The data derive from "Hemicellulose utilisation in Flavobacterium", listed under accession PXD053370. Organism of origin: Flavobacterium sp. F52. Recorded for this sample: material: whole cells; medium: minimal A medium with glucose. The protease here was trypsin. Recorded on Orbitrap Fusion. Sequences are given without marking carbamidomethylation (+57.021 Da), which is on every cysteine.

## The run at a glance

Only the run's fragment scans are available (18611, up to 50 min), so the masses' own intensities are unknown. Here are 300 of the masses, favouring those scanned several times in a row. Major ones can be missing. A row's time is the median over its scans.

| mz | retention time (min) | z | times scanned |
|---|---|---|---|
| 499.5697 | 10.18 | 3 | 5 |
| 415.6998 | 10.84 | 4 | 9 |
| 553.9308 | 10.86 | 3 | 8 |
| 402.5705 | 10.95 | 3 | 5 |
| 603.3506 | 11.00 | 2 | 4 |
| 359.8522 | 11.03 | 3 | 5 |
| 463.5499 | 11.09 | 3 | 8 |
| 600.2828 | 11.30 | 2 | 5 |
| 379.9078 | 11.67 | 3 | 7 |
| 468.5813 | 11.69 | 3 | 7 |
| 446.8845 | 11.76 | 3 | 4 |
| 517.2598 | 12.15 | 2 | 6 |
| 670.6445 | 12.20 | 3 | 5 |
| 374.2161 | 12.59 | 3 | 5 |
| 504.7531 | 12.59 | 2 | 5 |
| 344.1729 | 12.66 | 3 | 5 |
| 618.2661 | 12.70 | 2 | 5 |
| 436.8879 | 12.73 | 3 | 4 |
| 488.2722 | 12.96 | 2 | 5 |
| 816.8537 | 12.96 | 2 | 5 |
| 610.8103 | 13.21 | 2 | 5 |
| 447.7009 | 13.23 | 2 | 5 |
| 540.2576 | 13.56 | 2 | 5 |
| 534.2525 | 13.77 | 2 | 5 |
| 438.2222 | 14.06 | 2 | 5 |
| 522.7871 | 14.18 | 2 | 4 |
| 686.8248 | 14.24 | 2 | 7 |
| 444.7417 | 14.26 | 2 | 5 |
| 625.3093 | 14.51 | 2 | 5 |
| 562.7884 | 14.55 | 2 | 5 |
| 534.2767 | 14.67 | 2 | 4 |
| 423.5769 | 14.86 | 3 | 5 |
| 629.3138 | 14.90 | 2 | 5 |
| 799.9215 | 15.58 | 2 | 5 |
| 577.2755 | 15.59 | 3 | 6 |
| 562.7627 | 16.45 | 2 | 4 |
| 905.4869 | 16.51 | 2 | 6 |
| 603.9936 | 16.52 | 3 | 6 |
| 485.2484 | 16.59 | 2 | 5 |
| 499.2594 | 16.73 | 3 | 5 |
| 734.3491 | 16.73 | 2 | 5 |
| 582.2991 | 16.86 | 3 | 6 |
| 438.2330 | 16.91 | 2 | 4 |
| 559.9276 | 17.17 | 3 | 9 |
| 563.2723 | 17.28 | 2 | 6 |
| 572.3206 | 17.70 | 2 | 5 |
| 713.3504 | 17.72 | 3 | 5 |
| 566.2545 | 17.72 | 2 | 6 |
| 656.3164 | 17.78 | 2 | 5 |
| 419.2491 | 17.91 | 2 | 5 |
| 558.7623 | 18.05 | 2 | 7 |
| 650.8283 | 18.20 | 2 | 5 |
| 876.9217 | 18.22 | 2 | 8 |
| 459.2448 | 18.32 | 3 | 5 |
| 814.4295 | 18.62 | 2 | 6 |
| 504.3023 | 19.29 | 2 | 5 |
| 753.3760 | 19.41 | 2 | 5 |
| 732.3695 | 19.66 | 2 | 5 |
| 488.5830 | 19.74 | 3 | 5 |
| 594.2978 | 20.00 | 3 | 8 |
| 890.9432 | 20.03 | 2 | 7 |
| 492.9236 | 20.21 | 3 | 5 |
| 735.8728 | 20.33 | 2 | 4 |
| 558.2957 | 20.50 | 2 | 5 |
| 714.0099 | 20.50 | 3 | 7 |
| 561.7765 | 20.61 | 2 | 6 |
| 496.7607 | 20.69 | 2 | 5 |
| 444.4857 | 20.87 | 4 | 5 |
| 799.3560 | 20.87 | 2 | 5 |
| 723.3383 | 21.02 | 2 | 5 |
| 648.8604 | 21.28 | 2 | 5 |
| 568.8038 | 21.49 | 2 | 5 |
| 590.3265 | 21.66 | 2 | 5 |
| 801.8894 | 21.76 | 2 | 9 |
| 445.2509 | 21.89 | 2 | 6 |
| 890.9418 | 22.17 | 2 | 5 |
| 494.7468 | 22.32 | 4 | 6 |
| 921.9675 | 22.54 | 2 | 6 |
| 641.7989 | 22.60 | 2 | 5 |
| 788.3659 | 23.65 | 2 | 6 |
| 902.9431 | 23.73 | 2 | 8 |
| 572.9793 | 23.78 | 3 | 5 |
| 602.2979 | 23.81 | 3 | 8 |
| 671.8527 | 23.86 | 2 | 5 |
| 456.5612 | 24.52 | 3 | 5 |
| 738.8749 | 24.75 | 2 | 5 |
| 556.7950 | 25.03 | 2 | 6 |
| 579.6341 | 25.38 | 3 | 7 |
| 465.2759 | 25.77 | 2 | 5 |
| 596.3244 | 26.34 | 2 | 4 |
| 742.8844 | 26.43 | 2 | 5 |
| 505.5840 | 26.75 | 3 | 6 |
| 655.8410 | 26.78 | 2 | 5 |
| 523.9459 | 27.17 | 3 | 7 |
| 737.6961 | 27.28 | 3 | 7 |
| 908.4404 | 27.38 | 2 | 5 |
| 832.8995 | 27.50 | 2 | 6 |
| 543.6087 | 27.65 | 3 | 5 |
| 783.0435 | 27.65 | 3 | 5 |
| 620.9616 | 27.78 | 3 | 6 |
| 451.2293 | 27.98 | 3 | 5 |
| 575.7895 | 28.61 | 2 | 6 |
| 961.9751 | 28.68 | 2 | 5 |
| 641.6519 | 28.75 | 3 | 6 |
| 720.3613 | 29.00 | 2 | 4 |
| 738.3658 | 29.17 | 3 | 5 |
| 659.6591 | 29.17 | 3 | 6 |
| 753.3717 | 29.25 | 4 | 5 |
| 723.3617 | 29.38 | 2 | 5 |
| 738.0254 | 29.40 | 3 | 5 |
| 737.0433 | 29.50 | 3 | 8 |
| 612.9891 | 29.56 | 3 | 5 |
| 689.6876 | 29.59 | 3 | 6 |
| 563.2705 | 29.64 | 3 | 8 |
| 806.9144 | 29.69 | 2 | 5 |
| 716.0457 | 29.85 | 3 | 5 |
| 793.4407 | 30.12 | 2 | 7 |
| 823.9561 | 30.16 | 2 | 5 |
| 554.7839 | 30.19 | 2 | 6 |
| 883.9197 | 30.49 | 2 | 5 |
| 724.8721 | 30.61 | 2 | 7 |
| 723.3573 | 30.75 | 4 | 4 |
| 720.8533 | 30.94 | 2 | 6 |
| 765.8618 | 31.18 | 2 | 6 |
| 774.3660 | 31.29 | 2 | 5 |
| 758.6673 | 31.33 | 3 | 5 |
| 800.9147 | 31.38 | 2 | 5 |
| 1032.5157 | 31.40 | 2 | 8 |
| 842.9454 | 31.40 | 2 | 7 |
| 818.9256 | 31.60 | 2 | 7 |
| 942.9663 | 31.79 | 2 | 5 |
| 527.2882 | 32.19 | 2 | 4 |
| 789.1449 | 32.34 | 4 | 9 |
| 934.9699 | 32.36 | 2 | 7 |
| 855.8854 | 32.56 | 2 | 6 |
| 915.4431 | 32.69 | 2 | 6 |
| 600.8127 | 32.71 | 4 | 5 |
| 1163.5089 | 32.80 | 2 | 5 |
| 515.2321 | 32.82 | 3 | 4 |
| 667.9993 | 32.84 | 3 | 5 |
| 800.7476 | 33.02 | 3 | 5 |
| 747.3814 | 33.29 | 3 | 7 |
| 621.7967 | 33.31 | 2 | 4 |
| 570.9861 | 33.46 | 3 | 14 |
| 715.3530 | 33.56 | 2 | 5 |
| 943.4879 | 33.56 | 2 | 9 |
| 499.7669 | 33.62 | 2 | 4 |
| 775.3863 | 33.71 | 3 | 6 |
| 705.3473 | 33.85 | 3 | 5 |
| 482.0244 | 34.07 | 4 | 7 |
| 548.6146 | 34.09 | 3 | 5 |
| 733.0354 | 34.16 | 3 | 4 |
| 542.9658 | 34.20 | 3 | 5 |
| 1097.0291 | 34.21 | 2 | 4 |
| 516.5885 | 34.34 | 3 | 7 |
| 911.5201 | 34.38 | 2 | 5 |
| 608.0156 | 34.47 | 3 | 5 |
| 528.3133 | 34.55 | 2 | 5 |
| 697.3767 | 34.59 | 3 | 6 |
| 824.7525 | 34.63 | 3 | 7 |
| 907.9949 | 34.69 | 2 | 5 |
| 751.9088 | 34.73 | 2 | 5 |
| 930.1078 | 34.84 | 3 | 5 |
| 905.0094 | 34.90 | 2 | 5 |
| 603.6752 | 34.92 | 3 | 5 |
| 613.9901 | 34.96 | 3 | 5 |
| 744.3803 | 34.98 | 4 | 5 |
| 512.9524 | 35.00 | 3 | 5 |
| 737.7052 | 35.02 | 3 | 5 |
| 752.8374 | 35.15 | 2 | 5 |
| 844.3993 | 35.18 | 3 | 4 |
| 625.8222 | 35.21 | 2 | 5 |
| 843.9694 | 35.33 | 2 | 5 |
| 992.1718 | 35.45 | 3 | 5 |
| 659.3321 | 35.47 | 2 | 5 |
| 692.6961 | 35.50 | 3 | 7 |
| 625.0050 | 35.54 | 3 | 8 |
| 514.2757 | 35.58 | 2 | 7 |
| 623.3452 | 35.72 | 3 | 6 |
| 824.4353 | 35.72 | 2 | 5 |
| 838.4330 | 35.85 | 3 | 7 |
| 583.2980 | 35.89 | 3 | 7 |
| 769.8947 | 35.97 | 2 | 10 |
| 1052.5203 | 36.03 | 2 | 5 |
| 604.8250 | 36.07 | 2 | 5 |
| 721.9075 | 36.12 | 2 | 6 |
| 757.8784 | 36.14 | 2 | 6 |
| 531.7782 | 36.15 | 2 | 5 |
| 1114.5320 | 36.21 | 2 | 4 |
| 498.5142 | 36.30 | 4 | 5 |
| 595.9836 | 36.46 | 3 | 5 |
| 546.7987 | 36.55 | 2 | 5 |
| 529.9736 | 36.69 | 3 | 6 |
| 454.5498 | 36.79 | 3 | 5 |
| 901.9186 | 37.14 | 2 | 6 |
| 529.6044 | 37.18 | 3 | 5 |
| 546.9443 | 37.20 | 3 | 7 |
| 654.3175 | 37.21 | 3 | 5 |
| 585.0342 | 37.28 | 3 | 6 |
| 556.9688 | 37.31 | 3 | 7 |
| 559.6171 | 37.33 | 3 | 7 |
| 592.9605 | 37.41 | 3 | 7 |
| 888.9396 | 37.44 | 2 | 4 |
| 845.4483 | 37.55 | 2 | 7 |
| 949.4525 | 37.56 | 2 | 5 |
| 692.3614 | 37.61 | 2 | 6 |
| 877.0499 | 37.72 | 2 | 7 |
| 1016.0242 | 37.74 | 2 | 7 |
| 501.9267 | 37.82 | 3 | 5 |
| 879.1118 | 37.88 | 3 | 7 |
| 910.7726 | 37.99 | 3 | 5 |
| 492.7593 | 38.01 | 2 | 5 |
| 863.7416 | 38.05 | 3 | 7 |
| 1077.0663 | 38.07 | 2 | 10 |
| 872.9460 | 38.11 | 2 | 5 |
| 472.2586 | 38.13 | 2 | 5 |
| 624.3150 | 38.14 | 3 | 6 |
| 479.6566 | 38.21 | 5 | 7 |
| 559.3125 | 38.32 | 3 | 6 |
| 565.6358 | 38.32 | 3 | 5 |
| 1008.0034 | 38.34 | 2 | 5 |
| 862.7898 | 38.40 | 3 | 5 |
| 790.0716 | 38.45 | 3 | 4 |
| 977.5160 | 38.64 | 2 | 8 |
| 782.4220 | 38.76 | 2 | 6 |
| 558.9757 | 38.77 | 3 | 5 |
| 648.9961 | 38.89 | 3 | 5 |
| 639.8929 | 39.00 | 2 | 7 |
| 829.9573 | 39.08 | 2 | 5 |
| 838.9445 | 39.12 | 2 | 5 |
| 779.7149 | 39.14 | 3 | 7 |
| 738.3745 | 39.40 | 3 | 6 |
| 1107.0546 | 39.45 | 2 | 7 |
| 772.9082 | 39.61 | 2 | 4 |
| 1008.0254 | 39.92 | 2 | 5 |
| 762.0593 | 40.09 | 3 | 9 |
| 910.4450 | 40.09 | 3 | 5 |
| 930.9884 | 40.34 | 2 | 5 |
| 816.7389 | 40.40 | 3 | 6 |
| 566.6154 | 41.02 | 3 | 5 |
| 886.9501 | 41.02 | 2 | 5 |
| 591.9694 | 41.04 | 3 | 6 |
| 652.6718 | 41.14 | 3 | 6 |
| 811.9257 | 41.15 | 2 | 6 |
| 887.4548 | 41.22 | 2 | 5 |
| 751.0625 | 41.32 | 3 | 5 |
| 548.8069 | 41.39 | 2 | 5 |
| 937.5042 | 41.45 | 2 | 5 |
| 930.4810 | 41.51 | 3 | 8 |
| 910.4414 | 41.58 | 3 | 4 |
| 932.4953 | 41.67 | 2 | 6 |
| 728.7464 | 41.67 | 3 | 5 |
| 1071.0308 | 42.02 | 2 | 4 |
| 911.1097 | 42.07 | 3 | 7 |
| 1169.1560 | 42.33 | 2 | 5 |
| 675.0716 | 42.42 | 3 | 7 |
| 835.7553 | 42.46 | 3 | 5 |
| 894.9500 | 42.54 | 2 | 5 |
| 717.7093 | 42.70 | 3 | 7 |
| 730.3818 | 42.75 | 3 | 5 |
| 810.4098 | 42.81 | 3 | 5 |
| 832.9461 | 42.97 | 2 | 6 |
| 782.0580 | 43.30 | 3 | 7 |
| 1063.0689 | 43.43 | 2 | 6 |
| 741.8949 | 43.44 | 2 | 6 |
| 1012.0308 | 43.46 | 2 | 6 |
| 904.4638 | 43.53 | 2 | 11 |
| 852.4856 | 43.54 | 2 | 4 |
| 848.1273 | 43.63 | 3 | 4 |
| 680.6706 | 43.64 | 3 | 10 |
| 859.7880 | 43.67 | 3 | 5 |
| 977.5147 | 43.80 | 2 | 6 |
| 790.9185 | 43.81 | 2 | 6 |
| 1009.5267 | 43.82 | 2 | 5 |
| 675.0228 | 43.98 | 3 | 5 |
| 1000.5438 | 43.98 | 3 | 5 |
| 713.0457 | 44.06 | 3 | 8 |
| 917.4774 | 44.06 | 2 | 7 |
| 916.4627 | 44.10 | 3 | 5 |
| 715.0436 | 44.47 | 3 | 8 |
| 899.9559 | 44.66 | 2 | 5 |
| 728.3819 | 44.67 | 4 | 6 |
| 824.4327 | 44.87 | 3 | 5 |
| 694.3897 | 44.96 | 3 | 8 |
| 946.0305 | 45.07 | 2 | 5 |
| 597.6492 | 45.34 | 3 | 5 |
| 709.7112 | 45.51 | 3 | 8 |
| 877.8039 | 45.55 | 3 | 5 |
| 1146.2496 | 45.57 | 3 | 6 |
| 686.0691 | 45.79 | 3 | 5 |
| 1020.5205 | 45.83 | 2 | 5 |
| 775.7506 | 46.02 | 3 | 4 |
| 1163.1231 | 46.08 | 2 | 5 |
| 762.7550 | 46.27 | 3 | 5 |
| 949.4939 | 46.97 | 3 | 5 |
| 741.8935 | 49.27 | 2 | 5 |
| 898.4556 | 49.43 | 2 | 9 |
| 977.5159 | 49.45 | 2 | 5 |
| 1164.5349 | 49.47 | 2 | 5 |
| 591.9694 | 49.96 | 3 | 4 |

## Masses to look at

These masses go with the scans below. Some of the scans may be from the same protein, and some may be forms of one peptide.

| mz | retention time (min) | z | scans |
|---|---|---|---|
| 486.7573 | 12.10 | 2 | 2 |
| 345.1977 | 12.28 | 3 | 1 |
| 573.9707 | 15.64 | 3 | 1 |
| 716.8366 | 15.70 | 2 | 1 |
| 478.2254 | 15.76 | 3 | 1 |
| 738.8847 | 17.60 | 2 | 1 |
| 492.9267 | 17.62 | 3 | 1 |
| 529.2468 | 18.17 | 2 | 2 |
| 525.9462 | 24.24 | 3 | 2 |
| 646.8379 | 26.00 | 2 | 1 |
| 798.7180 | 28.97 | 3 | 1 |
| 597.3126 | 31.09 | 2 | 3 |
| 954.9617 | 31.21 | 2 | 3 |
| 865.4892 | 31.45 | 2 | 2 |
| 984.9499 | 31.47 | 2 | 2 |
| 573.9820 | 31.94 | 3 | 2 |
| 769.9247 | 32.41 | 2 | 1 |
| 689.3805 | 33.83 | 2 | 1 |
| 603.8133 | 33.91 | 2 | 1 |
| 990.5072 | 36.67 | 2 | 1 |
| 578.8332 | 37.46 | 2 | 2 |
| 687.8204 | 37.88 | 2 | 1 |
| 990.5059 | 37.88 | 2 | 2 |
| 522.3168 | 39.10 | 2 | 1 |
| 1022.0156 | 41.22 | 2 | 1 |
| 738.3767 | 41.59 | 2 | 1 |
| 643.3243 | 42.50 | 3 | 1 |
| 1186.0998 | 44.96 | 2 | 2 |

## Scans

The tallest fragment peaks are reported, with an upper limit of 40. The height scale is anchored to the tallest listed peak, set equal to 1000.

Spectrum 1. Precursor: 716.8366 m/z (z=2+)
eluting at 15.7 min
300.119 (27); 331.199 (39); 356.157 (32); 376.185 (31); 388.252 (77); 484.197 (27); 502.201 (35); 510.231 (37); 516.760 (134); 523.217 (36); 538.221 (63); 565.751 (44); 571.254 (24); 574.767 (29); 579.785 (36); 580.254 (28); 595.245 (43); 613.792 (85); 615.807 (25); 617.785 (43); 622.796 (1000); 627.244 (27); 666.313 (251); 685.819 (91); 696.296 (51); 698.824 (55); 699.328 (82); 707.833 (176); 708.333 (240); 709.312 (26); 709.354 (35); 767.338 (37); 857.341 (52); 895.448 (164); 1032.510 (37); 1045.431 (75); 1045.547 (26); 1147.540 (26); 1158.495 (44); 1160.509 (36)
Leading candidate: TSPDHGTAYDIAGK (very strong, 99%)
From: 4-hydroxythreonine-4-phosphate dehydrogenase (NU08_1647, A0A444W0G0, Flavobacterium anhuiense)
Fragment assignments:
300.119 SPD internal
388.252 y4
510.231 a5
516.760 y10 2+
523.217 b10 2+
538.221 b5
565.751 y11-NH3 2+
595.245 b6
613.792 y12-H2O 2+
622.796 y12 2+
666.313 y13 2+
696.296 b7
707.833 precursor-H2O 2+
708.333 precursor-NH3 2+
767.338 b8
895.448 y9
1032.510 y10
1045.431 b10
1147.540 y11
1158.495 b11

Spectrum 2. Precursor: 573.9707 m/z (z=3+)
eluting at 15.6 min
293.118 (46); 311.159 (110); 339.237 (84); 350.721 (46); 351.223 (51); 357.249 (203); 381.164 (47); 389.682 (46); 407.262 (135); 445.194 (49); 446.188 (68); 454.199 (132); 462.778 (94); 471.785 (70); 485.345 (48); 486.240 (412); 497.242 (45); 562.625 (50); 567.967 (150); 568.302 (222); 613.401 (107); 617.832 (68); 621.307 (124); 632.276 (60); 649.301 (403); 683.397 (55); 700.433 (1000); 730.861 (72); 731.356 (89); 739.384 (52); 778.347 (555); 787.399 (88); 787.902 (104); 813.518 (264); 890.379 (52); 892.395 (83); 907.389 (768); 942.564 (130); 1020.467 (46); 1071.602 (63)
Leading candidate: SRNQYEEISQKPLK (very strong, 99%)
From: 4-hydroxythreonine-4-phosphate dehydrogenase (NU08_1647, A0A444W0G0, Flavobacterium anhuiense)
Fragment assignments:
339.237 y3-H2O
350.721 y6 2+
357.249 y3
381.164 b6-NH3 2+
389.682 b6 2+
407.262 y7 2+
445.194 b7-H2O 2+
454.199 b7 2+
462.778 y8-H2O 2+
471.785 y8 2+
485.345 y4
486.240 b4
567.967 precursor-H2O 3+
568.302 precursor-NH3 3+
613.401 y5
617.832 y10 2+
621.307 a5
632.276 b5-NH3
649.301 b5
700.433 y6
730.861 b12 2+
731.356 b12 2+ isotope
778.347 b6
787.399 b13 2+
787.902 b13 2+ isotope
813.518 y7
907.389 b7
942.564 y8
1020.467 b8
1071.602 y9

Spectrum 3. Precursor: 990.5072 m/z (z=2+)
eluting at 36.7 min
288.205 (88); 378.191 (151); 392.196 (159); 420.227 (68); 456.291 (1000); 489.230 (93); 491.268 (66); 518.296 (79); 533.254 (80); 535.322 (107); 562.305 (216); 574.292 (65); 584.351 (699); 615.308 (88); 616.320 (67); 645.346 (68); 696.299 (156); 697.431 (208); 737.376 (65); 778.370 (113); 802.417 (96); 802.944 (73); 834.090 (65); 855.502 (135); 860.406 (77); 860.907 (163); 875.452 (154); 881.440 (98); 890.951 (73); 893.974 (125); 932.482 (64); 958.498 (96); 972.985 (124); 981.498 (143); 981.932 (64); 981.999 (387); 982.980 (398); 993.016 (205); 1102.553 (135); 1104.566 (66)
Leading candidate: VMFIATSNNM[+15.9949]SAIQPALR (very strong, 99%)
From: Lon protease (lon, A0ABY0LMJ4, Flavobacterium anhuiense)
Fragment assignments:
288.205 y2
378.191 b3
456.291 y4
491.268 b4
562.305 b5
584.351 y5
645.346 b6-H2O
697.431 y6
855.502 y8
875.452 y16 2+
981.498 precursor-H2O 2+
981.999 precursor-NH3 2+

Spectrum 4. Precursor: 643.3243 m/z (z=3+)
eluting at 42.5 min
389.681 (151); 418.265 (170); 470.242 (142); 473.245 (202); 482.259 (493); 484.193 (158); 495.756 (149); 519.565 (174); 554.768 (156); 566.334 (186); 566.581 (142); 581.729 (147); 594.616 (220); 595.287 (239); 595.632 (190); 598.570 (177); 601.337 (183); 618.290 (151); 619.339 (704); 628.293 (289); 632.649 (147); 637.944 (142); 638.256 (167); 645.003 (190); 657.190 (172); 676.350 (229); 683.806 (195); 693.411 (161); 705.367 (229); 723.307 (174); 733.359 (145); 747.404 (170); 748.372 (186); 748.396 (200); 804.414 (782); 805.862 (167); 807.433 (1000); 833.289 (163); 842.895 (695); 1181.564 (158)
Leading candidate: KFTELQGWMNQFLASK (strong, 90%)
Fragment assignments:
418.265 y4
495.756 b8 2+
601.337 b5-H2O
618.290 b10 2+
619.339 b5
676.350 y6-NH3
747.404 b6
804.414 b7
807.433 y7
1181.564 y10

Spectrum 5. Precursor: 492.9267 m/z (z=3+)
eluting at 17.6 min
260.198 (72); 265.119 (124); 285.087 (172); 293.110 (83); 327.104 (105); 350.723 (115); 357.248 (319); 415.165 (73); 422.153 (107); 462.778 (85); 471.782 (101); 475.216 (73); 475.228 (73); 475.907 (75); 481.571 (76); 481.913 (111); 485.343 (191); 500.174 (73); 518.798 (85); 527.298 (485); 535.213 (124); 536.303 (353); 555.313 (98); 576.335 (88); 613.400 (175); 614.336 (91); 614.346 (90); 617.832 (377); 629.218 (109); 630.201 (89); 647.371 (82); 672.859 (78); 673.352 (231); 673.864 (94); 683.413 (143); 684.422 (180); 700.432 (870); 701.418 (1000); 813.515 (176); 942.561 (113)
Compared with scan 2, this peptide measures about 243.13 Da lighter. The peaks in common include that scan's y4, y5, y6, y6 2+, y7, y8, y8 2+ and y10 2+. Moved by the same mass: that scan's b6 to 535.213 (b4 here).
Leading candidate: NQYEEISQKPLK (very strong, 99%)
From: 4-hydroxythreonine-4-phosphate dehydrogenase (NU08_1647, A0A444W0G0, Flavobacterium anhuiense)
Fragment assignments:
260.198 y2
265.119 YE-CO internal
293.110 YE internal
350.723 y6 2+
357.248 y3
422.153 YEE internal
462.778 y8-H2O 2+
471.782 y8 2+
485.343 y4
527.298 y9-H2O 2+
535.213 b4
536.303 y9 2+
613.400 y5
617.832 y10 2+
672.859 y11-H2O 2+
673.352 y11-NH3 2+
700.432 y6
813.515 y7
942.561 y8

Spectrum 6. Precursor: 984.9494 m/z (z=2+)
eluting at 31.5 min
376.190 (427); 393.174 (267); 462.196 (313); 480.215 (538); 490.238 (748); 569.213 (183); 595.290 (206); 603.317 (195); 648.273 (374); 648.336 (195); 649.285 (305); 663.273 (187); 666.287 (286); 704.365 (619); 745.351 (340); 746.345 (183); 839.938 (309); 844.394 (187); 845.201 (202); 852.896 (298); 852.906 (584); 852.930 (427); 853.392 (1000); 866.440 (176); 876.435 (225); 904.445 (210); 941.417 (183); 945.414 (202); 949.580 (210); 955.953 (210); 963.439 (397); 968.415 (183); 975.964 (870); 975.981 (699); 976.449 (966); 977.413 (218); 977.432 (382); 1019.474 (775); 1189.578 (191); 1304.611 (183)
Leading candidate: TYQSWNGIDAETLNSNR (very strong, 99%)
Fragment assignments:
376.190 y3
393.174 b3
462.196 b4-H2O
490.238 y4
595.290 y11 2+
603.317 y5
648.273 b5-H2O
666.287 b5
704.365 y6
745.351 y13 2+
844.394 y15-NH3 2+
852.896 y15 2+
904.445 y8
976.449 precursor-NH3 2+
1019.474 y9
1189.578 y11

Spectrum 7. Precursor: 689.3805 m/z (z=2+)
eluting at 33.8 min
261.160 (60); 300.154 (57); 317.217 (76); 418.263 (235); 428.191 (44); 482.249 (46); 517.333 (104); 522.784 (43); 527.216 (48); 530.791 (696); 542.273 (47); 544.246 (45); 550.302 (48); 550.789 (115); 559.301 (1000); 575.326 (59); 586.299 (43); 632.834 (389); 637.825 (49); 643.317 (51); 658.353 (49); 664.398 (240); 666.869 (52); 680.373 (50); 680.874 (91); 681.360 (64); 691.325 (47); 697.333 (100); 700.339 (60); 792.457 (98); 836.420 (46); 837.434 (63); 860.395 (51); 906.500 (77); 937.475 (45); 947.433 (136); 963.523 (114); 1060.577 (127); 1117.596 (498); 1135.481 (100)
Leading candidate: IFGPGNQFVTVAK (very strong, 99%)
From: Histidinol dehydrogenase (hisD, A0A444VYD7, Flavobacterium anhuiense)
Fragment assignments:
261.160 b2
317.217 y3
418.263 y4
517.333 y5
530.791 y10 2+
544.246 PGNQF internal
550.302 y11-H2O 2+
550.789 y11-NH3 2+
559.301 y11 2+
586.299 b6
632.834 y12 2+
643.317 PGNQFV internal
664.398 y6
680.373 precursor-H2O 2+
697.333 b7-NH3
792.457 y7
906.500 y8
963.523 y9
1060.577 y10
1117.596 y11

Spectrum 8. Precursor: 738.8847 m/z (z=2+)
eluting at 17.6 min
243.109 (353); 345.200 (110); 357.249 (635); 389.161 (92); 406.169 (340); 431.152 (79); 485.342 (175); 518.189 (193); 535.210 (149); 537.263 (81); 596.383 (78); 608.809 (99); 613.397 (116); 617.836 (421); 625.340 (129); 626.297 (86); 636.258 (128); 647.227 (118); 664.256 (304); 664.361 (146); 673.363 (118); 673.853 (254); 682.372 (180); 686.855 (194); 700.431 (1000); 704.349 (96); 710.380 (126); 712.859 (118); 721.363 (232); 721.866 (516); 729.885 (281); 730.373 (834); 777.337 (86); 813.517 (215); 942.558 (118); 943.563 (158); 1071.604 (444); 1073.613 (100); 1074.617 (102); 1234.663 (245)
Same neutral mass as scan 5, at another charge and at about the same time. The peaks in common include that scan's b4, y3, y4, y5, y6, y7, y8 and y10 2+.
Leading candidate: NQYEEISQKPLK (very strong, 99%)
From: 4-hydroxythreonine-4-phosphate dehydrogenase (NU08_1647, A0A444W0G0, Flavobacterium anhuiense)
Fragment assignments:
243.109 b2
357.249 y3
406.169 b3
485.342 y4
518.189 b4-NH3
535.210 b4
613.397 y5
617.836 y10 2+
636.258 a5
647.227 b5-NH3
664.256 b5
700.431 y6
729.885 precursor-H2O 2+
730.373 precursor-NH3 2+
777.337 b6
813.517 y7
942.558 y8
1071.604 y9
1234.663 y10

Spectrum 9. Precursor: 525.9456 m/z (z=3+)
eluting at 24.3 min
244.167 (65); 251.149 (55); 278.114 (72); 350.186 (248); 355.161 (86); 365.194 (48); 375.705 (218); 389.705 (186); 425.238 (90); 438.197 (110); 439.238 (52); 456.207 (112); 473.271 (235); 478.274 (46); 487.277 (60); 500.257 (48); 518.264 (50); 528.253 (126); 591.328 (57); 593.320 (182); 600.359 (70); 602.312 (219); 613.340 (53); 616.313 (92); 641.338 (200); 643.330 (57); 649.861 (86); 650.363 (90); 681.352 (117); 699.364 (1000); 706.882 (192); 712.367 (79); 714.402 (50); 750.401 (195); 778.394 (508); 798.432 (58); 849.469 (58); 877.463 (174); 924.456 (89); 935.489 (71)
Leading candidate: YNIHLHVPEGATPK (very strong, 99%)
From: Lon protease (lon, A0ABY0LMJ4, Flavobacterium anhuiense)
Fragment assignments:
244.167 y2
251.149 IH internal
278.114 b2
350.186 y7 2+
355.161 PEGA internal
365.194 NIH internal
389.705 b6 2+
439.238 b7 2+
456.207 PEGAT internal
473.271 y5
478.274 NIHL internal
487.277 HLHV internal
500.257 a4
528.253 b4
593.320 y11 2+
602.312 y6
613.340 a5
616.313 b11 2+
641.338 b5
649.861 y12 2+
650.363 y12 2+ isotope
681.352 y7-H2O
699.364 y7
706.882 y13 2+
750.401 a6
778.394 b6
798.432 y8
849.469 a7
877.463 b7
935.489 y9

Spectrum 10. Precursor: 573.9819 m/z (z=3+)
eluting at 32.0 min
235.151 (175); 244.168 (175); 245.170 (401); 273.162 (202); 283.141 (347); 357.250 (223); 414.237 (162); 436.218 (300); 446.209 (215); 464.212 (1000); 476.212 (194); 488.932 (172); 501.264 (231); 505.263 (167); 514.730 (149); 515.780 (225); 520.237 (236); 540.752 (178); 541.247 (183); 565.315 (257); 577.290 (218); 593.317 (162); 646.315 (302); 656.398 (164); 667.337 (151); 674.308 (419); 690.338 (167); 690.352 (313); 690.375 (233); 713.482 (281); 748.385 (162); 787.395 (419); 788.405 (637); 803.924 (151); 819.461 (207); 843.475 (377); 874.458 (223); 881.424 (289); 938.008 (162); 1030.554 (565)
Leading candidate: LIDGKYPNYEAVIPK (strong, 90%)
From: Beta sliding clamp (dnaN, A0A1G5IXQ5, Flavobacterium anhuiense)
Fragment assignments:
244.168 y2
357.250 y3
515.780 y9 2+
656.398 y6
690.375 b6
803.924 y14 2+
819.461 y7
1030.554 y9

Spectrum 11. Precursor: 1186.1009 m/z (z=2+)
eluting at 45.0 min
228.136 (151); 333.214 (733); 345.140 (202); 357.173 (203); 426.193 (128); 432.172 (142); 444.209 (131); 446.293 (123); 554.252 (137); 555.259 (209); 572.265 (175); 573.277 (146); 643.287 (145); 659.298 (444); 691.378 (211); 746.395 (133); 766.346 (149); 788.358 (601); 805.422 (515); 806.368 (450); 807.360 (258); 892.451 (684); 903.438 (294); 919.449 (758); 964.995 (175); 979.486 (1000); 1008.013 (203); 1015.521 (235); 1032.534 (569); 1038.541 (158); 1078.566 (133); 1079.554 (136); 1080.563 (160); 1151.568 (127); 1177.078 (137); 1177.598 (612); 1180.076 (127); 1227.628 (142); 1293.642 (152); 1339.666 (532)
Leading candidate: NIESQSFLINFVSSNMNLSVK (very strong, 99%)
From: Lon protease (lon, A0ABY0LMJ4, Flavobacterium anhuiense)
Fragment assignments:
228.136 b2
333.214 y3
345.140 ESQ internal
357.173 b3
426.193 b4-H2O
432.172 ESQS internal
444.209 b4
446.293 y4
554.252 b5-H2O
572.265 b5
659.298 b6
691.378 y6
788.358 b7-H2O
805.422 y7
806.368 b7
892.451 y8
919.449 b8
979.486 y9
1008.013 y18 2+
1032.534 b9
1078.566 y10
1177.598 precursor-NH3 2+
1293.642 b11
1339.666 y12

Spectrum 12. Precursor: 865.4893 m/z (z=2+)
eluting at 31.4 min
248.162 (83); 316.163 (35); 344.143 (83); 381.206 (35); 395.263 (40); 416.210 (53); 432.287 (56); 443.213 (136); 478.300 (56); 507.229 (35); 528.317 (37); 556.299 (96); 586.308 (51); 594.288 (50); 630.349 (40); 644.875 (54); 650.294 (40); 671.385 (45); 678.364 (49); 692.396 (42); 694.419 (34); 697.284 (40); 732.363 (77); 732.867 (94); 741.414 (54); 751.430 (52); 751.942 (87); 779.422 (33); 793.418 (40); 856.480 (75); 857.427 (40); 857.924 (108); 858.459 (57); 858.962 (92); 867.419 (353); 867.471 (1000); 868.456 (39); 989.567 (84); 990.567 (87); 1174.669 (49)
Leading candidate: VEDVIGKPLSPYAITK (very strong, 99%)
From: UDP-N-acetylglucosamine 4-epimerase (SAMN02927916_3608, A0ABY0LZN8, Flavobacterium anhuiense)
Fragment assignments:
248.162 y2
344.143 b3
432.287 y4
443.213 b4
556.299 b5
692.396 y6
741.414 b7
751.430 y14 2+
779.422 y7
856.480 precursor-H2O 2+
989.567 y9
990.567 y9 isotope
1174.669 y11

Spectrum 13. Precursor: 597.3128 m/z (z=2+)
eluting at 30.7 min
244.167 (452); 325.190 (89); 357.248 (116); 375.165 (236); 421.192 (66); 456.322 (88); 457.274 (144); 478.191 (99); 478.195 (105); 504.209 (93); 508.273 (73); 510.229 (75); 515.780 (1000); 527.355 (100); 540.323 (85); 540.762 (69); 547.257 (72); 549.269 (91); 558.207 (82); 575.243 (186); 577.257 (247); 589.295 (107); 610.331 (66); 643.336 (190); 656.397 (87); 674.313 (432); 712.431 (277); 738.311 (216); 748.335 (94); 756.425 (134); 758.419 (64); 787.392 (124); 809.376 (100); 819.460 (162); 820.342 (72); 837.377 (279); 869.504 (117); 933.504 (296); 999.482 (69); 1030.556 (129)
Against scan 10, this peptide measures about 526.31 Da lighter. Shared peaks include scan 10's y2, y3, y6, y7, y9 and y9 2+.
Leading candidate: YPNYEAVIPK (very strong, 99%)
From: Beta sliding clamp (dnaN, A0A1G5IXQ5, Flavobacterium anhuiense)
Fragment assignments:
244.167 y2
357.248 y3
375.165 b3
456.322 y4
478.191 NYEA internal
504.209 PNYE internal
515.780 y9 2+
527.355 y5
575.243 PNYEA internal
656.397 y6
674.313 PNYEAV internal
738.311 b6
819.460 y7
837.377 b7
933.504 y8
1030.556 y9

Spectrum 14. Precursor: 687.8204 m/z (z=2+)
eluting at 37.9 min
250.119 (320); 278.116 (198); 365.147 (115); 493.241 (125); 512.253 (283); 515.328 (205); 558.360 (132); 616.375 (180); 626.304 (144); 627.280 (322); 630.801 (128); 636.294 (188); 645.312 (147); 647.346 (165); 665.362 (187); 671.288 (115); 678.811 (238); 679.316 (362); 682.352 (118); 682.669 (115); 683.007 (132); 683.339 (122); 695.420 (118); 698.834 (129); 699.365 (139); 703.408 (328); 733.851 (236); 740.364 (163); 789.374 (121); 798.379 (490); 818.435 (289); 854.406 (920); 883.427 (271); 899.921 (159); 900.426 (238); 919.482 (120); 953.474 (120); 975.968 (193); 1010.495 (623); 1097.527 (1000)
Leading candidate: NYSGVNLDSFMK (very strong, 99%)
From: Histidinol dehydrogenase (hisD, A0A444VYD7, Flavobacterium anhuiense)
Fragment assignments:
250.119 a2
278.116 b2
365.147 b3
512.253 y4
627.280 y5
630.801 y11 2+
678.811 precursor-H2O 2+
679.316 precursor-H2O 2+ isotope
740.364 y6
854.406 y7
953.474 y8
1010.495 y9
1097.527 y10

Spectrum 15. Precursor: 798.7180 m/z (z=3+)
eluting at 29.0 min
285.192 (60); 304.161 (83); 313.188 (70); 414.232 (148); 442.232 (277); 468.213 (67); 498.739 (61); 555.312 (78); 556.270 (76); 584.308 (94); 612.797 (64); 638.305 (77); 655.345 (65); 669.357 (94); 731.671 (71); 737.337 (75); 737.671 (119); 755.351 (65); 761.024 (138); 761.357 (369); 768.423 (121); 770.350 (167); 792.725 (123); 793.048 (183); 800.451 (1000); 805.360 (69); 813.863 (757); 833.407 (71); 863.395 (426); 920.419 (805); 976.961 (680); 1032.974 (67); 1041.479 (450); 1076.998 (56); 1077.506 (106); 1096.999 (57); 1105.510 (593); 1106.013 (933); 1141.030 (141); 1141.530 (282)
Leading candidate: IAGAELNVSAEDIDYSNKAEER (very strong, 99%)
From: Beta sliding clamp (dnaN, A0A1G5IXQ5, Flavobacterium anhuiense)
Fragment assignments:
285.192 a4
304.161 y2
313.188 b4
414.232 a5
442.232 b5
498.739 y8 2+
555.312 b6
612.797 y10 2+
669.357 b7
761.024 y21 3+
761.357 y21 3+ isotope
768.423 b8
770.350 y13 2+
793.048 precursor-NH3 3+
805.360 y14-NH3 2+
813.863 y14 2+
833.407 y7
863.395 y15 2+
920.419 y16 2+
976.961 y17 2+
1032.974 y18-NH3 2+
1041.479 y18 2+
1076.998 y19 2+
1077.506 y19 2+ isotope
1096.999 y20-NH3 2+
1105.510 y20 2+
1106.013 y20 2+ isotope
1141.030 y21 2+
1141.530 y21 2+ isotope

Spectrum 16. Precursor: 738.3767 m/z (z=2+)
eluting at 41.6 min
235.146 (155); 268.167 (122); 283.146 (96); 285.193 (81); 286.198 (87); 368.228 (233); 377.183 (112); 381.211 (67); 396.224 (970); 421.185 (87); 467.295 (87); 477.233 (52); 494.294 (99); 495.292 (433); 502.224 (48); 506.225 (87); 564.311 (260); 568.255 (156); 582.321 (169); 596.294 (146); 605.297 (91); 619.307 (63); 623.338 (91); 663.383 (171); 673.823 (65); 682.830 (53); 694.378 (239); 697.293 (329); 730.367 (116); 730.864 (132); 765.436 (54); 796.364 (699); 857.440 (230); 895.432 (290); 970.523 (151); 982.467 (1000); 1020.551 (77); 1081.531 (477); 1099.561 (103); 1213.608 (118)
Leading candidate: YVNELYAEIFSK (very strong, 99%)
From: UDP-N-acetylglucosamine 4-epimerase (SAMN02927916_3608, A0ABY0LZN8, Flavobacterium anhuiense)
Fragment assignments:
235.146 a2
377.183 b3
381.211 y3
477.233 ELYA internal
494.294 y4
506.225 b4
619.307 b5
623.338 y5
694.378 y6
857.440 y7
970.523 y8
982.467 b8
1099.561 y9
1213.608 y10

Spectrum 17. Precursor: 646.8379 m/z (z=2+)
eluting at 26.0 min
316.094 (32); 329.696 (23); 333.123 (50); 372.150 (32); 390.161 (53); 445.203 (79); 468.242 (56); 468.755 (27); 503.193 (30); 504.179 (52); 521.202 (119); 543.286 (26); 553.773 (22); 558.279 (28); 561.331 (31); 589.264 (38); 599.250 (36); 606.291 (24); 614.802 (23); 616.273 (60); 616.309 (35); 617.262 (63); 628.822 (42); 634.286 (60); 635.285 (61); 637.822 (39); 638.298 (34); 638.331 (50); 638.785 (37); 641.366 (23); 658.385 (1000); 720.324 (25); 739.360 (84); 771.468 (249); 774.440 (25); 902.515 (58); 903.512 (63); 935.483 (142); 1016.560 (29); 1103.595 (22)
Leading candidate: unidentified

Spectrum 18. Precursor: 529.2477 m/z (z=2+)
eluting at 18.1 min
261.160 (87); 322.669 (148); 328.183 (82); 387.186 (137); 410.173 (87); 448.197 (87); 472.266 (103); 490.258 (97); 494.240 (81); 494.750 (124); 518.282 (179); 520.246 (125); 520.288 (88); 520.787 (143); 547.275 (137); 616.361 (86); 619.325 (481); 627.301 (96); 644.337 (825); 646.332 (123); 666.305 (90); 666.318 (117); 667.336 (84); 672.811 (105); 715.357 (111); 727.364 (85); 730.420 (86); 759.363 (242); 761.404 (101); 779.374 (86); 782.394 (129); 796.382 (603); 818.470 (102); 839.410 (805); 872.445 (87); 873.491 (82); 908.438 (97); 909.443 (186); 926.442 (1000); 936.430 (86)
Leading candidate: MSGYTIEEK (very strong, 99%)
From: Lon protease (lon, A0ABY0LMJ4, Flavobacterium anhuiense)
Fragment assignments:
387.186 y3-H2O
518.282 y4
520.246 precursor-H2O 2+
619.325 y5
782.394 y6
839.410 y7
908.438 y8-H2O
926.442 y8

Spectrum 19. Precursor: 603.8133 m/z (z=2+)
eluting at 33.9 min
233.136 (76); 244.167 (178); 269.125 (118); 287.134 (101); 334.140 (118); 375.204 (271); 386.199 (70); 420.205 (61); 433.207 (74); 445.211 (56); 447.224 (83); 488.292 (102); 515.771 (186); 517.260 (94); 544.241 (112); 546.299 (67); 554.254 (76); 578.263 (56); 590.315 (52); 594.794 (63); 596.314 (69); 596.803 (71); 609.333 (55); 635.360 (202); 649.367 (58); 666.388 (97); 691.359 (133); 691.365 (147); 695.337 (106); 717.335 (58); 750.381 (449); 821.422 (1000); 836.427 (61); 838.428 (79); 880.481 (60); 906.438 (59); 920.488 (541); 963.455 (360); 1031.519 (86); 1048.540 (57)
Leading candidate: ASQVADFIMPK (very strong, 99%)
From: Beta sliding clamp (dnaN, A0A1G5IXQ5, Flavobacterium anhuiense)
Fragment assignments:
244.167 y2
269.125 b3-H2O
287.134 b3
334.140 ADF internal
375.204 y3
386.199 b4
433.207 VADF internal
447.224 ADFI internal
488.292 y4
515.771 y9-H2O 2+
554.254 b6-H2O
635.360 y5
750.381 y6
821.422 y7
920.488 y8
963.455 b9
1031.519 y9-NH3
1048.540 y9

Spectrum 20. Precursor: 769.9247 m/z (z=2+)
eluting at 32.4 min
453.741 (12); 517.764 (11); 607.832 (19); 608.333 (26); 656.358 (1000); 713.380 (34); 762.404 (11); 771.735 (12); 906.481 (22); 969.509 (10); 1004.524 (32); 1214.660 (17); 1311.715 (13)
Leading candidate: INPPIGGDVESVTIK (strong, 90%)
From: 7,8-dihydroneopterin aldolase (folB, A0AAC9D1I7, Flavobacterium anhuiense)
Fragment assignments:
607.832 y12 2+
608.333 y12 2+ isotope
656.358 y13 2+
713.380 y14 2+
1004.524 y10
1214.660 y12
1311.715 y13

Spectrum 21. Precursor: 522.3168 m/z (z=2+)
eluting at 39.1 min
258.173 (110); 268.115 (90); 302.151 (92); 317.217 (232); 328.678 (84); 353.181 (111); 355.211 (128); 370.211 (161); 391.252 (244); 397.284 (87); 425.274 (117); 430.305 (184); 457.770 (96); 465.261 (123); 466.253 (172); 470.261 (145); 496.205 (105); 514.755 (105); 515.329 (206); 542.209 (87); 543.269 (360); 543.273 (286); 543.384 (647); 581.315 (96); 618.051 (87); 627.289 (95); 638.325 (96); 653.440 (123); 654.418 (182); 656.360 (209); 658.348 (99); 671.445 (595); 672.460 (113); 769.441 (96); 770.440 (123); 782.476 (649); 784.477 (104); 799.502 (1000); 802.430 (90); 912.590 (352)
Leading candidate: MLQQLLGLK (very strong, 99%)
From: Crossover junction endodeoxyribonuclease RuvC (ruvC, A0AAC9CY86, Flavobacterium anhuiense)
Fragment assignments:
317.217 y3
430.305 y4
543.384 y5
654.418 y6-NH3
671.445 y6
782.476 y7-NH3
799.502 y7
912.590 y8

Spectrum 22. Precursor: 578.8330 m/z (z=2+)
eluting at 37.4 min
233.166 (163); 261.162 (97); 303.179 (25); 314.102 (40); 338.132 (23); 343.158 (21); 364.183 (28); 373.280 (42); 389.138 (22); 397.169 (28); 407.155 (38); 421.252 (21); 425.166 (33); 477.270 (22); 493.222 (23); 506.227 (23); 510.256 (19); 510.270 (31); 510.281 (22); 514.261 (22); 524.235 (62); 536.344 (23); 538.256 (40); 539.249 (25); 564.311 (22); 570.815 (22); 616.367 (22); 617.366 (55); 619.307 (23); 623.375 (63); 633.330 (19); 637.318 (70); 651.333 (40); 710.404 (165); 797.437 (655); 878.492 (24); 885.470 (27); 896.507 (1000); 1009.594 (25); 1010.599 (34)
Leading candidate: FIVSSSYLLK (very strong, 99%)
From: Beta sliding clamp (dnaN, A0A1G5IXQ5, Flavobacterium anhuiense)
Fragment assignments:
233.166 a2
261.162 b2
338.132 SSY internal
364.183 SYL internal
373.280 y3
425.166 SSSY internal
477.270 SYLL internal
536.344 y4
623.375 y5
710.404 y6
797.437 y7
878.492 y8-H2O
896.507 y8
1009.594 y9

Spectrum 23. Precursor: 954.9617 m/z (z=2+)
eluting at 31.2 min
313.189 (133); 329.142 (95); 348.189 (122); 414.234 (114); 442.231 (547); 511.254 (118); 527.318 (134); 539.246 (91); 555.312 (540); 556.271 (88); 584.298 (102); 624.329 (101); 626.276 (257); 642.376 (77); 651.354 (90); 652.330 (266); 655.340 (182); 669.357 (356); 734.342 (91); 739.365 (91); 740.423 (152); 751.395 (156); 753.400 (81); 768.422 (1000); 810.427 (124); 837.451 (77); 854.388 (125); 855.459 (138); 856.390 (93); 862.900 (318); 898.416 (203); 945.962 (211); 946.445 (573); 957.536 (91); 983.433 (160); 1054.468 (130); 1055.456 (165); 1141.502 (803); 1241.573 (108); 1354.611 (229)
Compared with scan 15, this peptide measures about 485.22 Da lighter. Shared peaks include scan 15's b4, b5, b6, b7 and b8. Moved by the same mass, divided by the ion's charge: scan 15's y7 to 348.189 (y3 here), y17 2+ to 734.342 (y13 2+ here), y20 2+ to 862.900 (y16 2+ here), y21 2+ to 898.416 (y17 2+ here).
Leading candidate: IAGAELNVSAEDIDYSNK (very strong, 99%)
From: Beta sliding clamp (dnaN, A0A1G5IXQ5, Flavobacterium anhuiense)
Fragment assignments:
313.189 b4
348.189 y3
414.234 a5
442.231 b5
511.254 y4
527.318 a6
555.312 b6
626.276 y5
651.354 b7-H2O
652.330 b7-NH3
669.357 b7
734.342 y13 2+
739.365 y6
751.395 b8-NH3
768.422 b8
837.451 b9-H2O
854.388 y7
855.459 b9
862.900 y16 2+
898.416 y17 2+
945.962 precursor-H2O 2+
946.445 precursor-NH3 2+
983.433 y8
1054.468 y9
1141.502 y10
1354.611 y12

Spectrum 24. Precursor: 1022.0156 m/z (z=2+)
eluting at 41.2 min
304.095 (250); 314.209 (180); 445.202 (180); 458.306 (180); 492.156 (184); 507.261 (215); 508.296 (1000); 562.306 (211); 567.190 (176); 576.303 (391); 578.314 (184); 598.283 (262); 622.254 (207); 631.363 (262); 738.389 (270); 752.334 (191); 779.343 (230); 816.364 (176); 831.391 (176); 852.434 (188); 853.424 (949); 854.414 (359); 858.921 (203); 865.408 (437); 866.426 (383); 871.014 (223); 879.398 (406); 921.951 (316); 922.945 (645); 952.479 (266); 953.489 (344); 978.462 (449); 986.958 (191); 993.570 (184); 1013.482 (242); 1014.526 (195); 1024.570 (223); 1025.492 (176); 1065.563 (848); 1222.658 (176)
Leading candidate: TVIFDMDGVIVDTEPVHR (very strong, 99%)
From: HAD family hydrolase (NU08_2341, A0A444VYR7, Flavobacterium anhuiense)
Fragment assignments:
304.095 MDG internal
314.209 b3
508.296 y4
576.303 b5
738.389 y6
853.424 y7
865.408 y15 2+
879.398 b8
921.951 y16 2+
952.479 y8
978.462 b9
1013.482 precursor-NH3 2+
1065.563 y9

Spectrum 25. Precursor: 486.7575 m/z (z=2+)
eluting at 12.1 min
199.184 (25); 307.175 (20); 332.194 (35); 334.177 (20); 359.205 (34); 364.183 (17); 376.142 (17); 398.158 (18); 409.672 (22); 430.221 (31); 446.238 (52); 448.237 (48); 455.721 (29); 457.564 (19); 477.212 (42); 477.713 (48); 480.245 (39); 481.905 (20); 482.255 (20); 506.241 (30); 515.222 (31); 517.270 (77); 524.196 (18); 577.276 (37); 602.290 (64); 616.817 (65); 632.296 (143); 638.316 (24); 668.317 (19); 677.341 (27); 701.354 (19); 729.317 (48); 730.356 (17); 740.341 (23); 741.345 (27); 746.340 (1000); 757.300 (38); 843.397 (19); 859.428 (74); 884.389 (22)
Leading candidate: LINDANAGGK (very strong, 99%)
From: Lon protease (lon, A0ABY0LMJ4, Flavobacterium anhuiense)
Fragment assignments:
199.184 a2
332.194 y4
430.221 y9 2+
446.238 y5
517.270 y6
632.296 y7
729.317 y8-NH3
746.340 y8
859.428 y9

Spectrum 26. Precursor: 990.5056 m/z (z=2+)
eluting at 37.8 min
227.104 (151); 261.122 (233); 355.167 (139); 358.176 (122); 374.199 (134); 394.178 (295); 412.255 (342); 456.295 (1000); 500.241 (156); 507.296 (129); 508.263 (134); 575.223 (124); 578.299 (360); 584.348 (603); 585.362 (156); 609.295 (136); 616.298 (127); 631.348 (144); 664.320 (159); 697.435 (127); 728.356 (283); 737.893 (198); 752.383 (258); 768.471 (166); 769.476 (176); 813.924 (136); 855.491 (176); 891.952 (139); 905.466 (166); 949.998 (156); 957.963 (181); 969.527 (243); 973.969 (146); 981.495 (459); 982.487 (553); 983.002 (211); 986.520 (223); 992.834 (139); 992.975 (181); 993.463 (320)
The same precursor as scan 3. A modification may sit on another residue here, which would move the fragments between the two sites. Recurring here: scan 3's y4, y5 and y6.
Leading candidate: VM[+15.9949]FIATSNNMSAIQPALR (strong, 90%)
From: Lon protease (lon, A0ABY0LMJ4, Flavobacterium anhuiense)
Fragment assignments:
394.178 b3
456.295 y4
578.299 b5
584.348 y5
697.435 y6
768.471 y7
969.527 y9-NH3
981.495 precursor-H2O 2+

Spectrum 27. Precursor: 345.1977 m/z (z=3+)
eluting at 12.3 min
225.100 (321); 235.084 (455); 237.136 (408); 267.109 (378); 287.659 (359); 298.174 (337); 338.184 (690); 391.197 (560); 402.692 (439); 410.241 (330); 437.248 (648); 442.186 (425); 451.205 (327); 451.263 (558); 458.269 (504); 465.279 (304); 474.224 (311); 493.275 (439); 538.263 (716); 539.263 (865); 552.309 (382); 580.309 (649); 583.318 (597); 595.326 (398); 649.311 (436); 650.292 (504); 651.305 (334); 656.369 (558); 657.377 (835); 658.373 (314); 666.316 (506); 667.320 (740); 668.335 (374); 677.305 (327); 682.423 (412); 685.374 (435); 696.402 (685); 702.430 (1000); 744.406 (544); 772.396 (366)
Leading candidate: SHLLEHVAK (strong, 90%)
From: 7,8-dihydroneopterin aldolase (folB, A0AAC9D1I7, Flavobacterium anhuiense)
Fragment assignments:
225.100 b2
338.184 b3
437.248 y4-NH3
451.263 b4
493.275 HLLE internal
580.309 b5
583.318 y5
696.402 y6

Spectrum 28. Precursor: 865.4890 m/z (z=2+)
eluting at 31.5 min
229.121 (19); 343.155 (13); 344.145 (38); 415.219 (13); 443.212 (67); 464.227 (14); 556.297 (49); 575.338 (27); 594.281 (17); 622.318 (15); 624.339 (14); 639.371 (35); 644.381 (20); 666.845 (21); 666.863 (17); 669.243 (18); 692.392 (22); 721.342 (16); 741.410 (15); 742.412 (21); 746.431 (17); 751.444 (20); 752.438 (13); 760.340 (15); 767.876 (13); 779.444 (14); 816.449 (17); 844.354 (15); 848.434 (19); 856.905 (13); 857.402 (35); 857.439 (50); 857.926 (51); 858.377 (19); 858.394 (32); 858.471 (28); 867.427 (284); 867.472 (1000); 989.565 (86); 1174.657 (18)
Same precursor as scan 12 and at about the same time. The peaks in common include that scan's b3, b4, b5, b7, y6, y9 and y14 2+.
Leading candidate: VEDVIGKPLSPYAITK (strong, 90%)
From: UDP-N-acetylglucosamine 4-epimerase (SAMN02927916_3608, A0ABY0LZN8, Flavobacterium anhuiense)
Fragment assignments:
229.121 b2
344.145 b3
415.219 a4
443.212 b4
556.297 b5
644.381 y12 2+
692.392 y6
741.410 b7
751.444 y14 2+
779.444 y7
989.565 y9

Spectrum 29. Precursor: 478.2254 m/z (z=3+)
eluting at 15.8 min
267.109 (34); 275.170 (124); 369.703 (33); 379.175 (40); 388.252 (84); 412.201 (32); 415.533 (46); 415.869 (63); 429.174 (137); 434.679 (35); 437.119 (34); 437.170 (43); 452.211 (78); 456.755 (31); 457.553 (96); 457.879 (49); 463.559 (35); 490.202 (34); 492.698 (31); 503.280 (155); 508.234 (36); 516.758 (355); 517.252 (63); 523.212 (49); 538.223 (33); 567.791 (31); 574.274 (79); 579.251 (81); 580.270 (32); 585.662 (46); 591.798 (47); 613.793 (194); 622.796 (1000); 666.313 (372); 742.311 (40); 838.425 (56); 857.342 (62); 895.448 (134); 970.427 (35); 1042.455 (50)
The same neutral mass as scan 1, in a different charge state and at about the same time. The peaks in common include that scan's b5, b10 2+, y4, y9, y10 2+, y12 2+ and y13 2+.
Leading candidate: TSPDHGTAYDIAGK (very strong, 99%)
From: 4-hydroxythreonine-4-phosphate dehydrogenase (NU08_1647, A0A444W0G0, Flavobacterium anhuiense)
Fragment assignments:
275.170 y3
388.252 y4
415.533 y12 3+
415.869 y12 3+ isotope
503.280 y5
516.758 y10 2+
523.212 b10 2+
538.223 b5
574.274 y11 2+
579.251 PDHGTA internal
613.793 y12-H2O 2+
622.796 y12 2+
666.313 y13 2+
838.425 y8
895.448 y9

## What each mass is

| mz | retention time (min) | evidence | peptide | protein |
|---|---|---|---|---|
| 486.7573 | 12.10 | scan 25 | LINDANAGGK | lon |
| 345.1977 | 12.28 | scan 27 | SHLLEHVAK | folB |
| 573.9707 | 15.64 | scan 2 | SRNQYEEISQKPLK | 4-hydroxythreonine-4-phosphate dehydrogenase (A0A444W0G0) |
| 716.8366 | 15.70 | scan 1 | TSPDHGTAYDIAGK | 4-hydroxythreonine-4-phosphate dehydrogenase (A0A444W0G0) |
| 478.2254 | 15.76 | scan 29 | TSPDHGTAYDIAGK | 4-hydroxythreonine-4-phosphate dehydrogenase (A0A444W0G0) |
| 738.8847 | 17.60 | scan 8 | NQYEEISQKPLK | 4-hydroxythreonine-4-phosphate dehydrogenase (A0A444W0G0) |
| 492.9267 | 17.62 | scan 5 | NQYEEISQKPLK | 4-hydroxythreonine-4-phosphate dehydrogenase (A0A444W0G0) |
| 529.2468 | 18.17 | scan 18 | MSGYTIEEK | lon |
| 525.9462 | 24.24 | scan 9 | YNIHLHVPEGATPK | lon |
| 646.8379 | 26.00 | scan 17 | not assigned | - |
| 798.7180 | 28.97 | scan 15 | IAGAELNVSAEDIDYSNKAEER | dnaN |
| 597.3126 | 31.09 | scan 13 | YPNYEAVIPK | dnaN |
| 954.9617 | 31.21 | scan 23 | IAGAELNVSAEDIDYSNK | dnaN |
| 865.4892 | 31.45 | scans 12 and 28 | VEDVIGKPLSPYAITK | UDP-N-acetylglucosamine 4-epimerase (A0ABY0LZN8) |
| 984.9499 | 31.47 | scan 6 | TYQSWNGIDAETLNSNR | - |
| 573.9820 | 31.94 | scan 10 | LIDGKYPNYEAVIPK | dnaN |
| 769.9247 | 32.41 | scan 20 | INPPIGGDVESVTIK | folB |
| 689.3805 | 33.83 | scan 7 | IFGPGNQFVTVAK | hisD |
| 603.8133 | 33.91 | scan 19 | ASQVADFIMPK | dnaN |
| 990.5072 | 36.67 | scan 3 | VMFIATSNNM[+15.9949]SAIQPALR | lon |
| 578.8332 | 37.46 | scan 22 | FIVSSSYLLK | dnaN |
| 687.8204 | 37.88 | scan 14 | NYSGVNLDSFMK | hisD |
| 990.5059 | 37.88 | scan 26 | VM[+15.9949]FIATSNNMSAIQPALR | lon |
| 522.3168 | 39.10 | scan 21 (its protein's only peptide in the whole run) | MLQQLLGLK | ruvC (rests on one peptide) |
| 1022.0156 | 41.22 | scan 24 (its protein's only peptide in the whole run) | TVIFDMDGVIVDTEPVHR | HAD family hydrolase (A0A444VYR7) (rests on one peptide) |
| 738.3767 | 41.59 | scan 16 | YVNELYAEIFSK | UDP-N-acetylglucosamine 4-epimerase (A0ABY0LZN8) |
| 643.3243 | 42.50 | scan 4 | KFTELQGWMNQFLASK | - |
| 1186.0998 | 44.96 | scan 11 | NIESQSFLINFVSSNMNLSVK | lon |

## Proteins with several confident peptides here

- Scans 1, 2, 5, 8 and 29: 3 peptides of 4-hydroxythreonine-4-phosphate dehydrogenase (NU08_1647, A0A444W0G0, Flavobacterium anhuiense). These scans cover residues 296-309 and 330-343 of its 349 residues.
- Scans 3, 9, 11, 18, 25 and 26: 5 peptides of Lon protease (lon, A0ABY0LMJ4, Flavobacterium anhuiense). These scans cover residues 72-81, 193-213, 500-517, 525-533 and 696-709 of its 817 residues.
- Scans 7 and 14: 2 peptides of Histidinol dehydrogenase (hisD, A0A444VYD7, Flavobacterium anhuiense). These scans cover residues 212-224 and 381-392 of its 435 residues.
- Scans 10, 13, 15, 19, 22 and 23: 6 peptides of Beta sliding clamp (dnaN, A0A1G5IXQ5, Flavobacterium anhuiense). These scans cover residues 3-12, 186-196, 235-249 and 284-305 of its 372 residues.
- Scans 12, 16 and 28: 2 peptides of UDP-N-acetylglucosamine 4-epimerase (SAMN02927916_3608, A0ABY0LZN8, Flavobacterium anhuiense). These scans cover residues 139-166 of its 327 residues.
- Scans 20 and 27: 2 peptides of 7,8-dihydroneopterin aldolase (folB, A0AAC9D1I7, Flavobacterium anhuiense). These scans cover residues 68-76 and 99-113 of its 119 residues.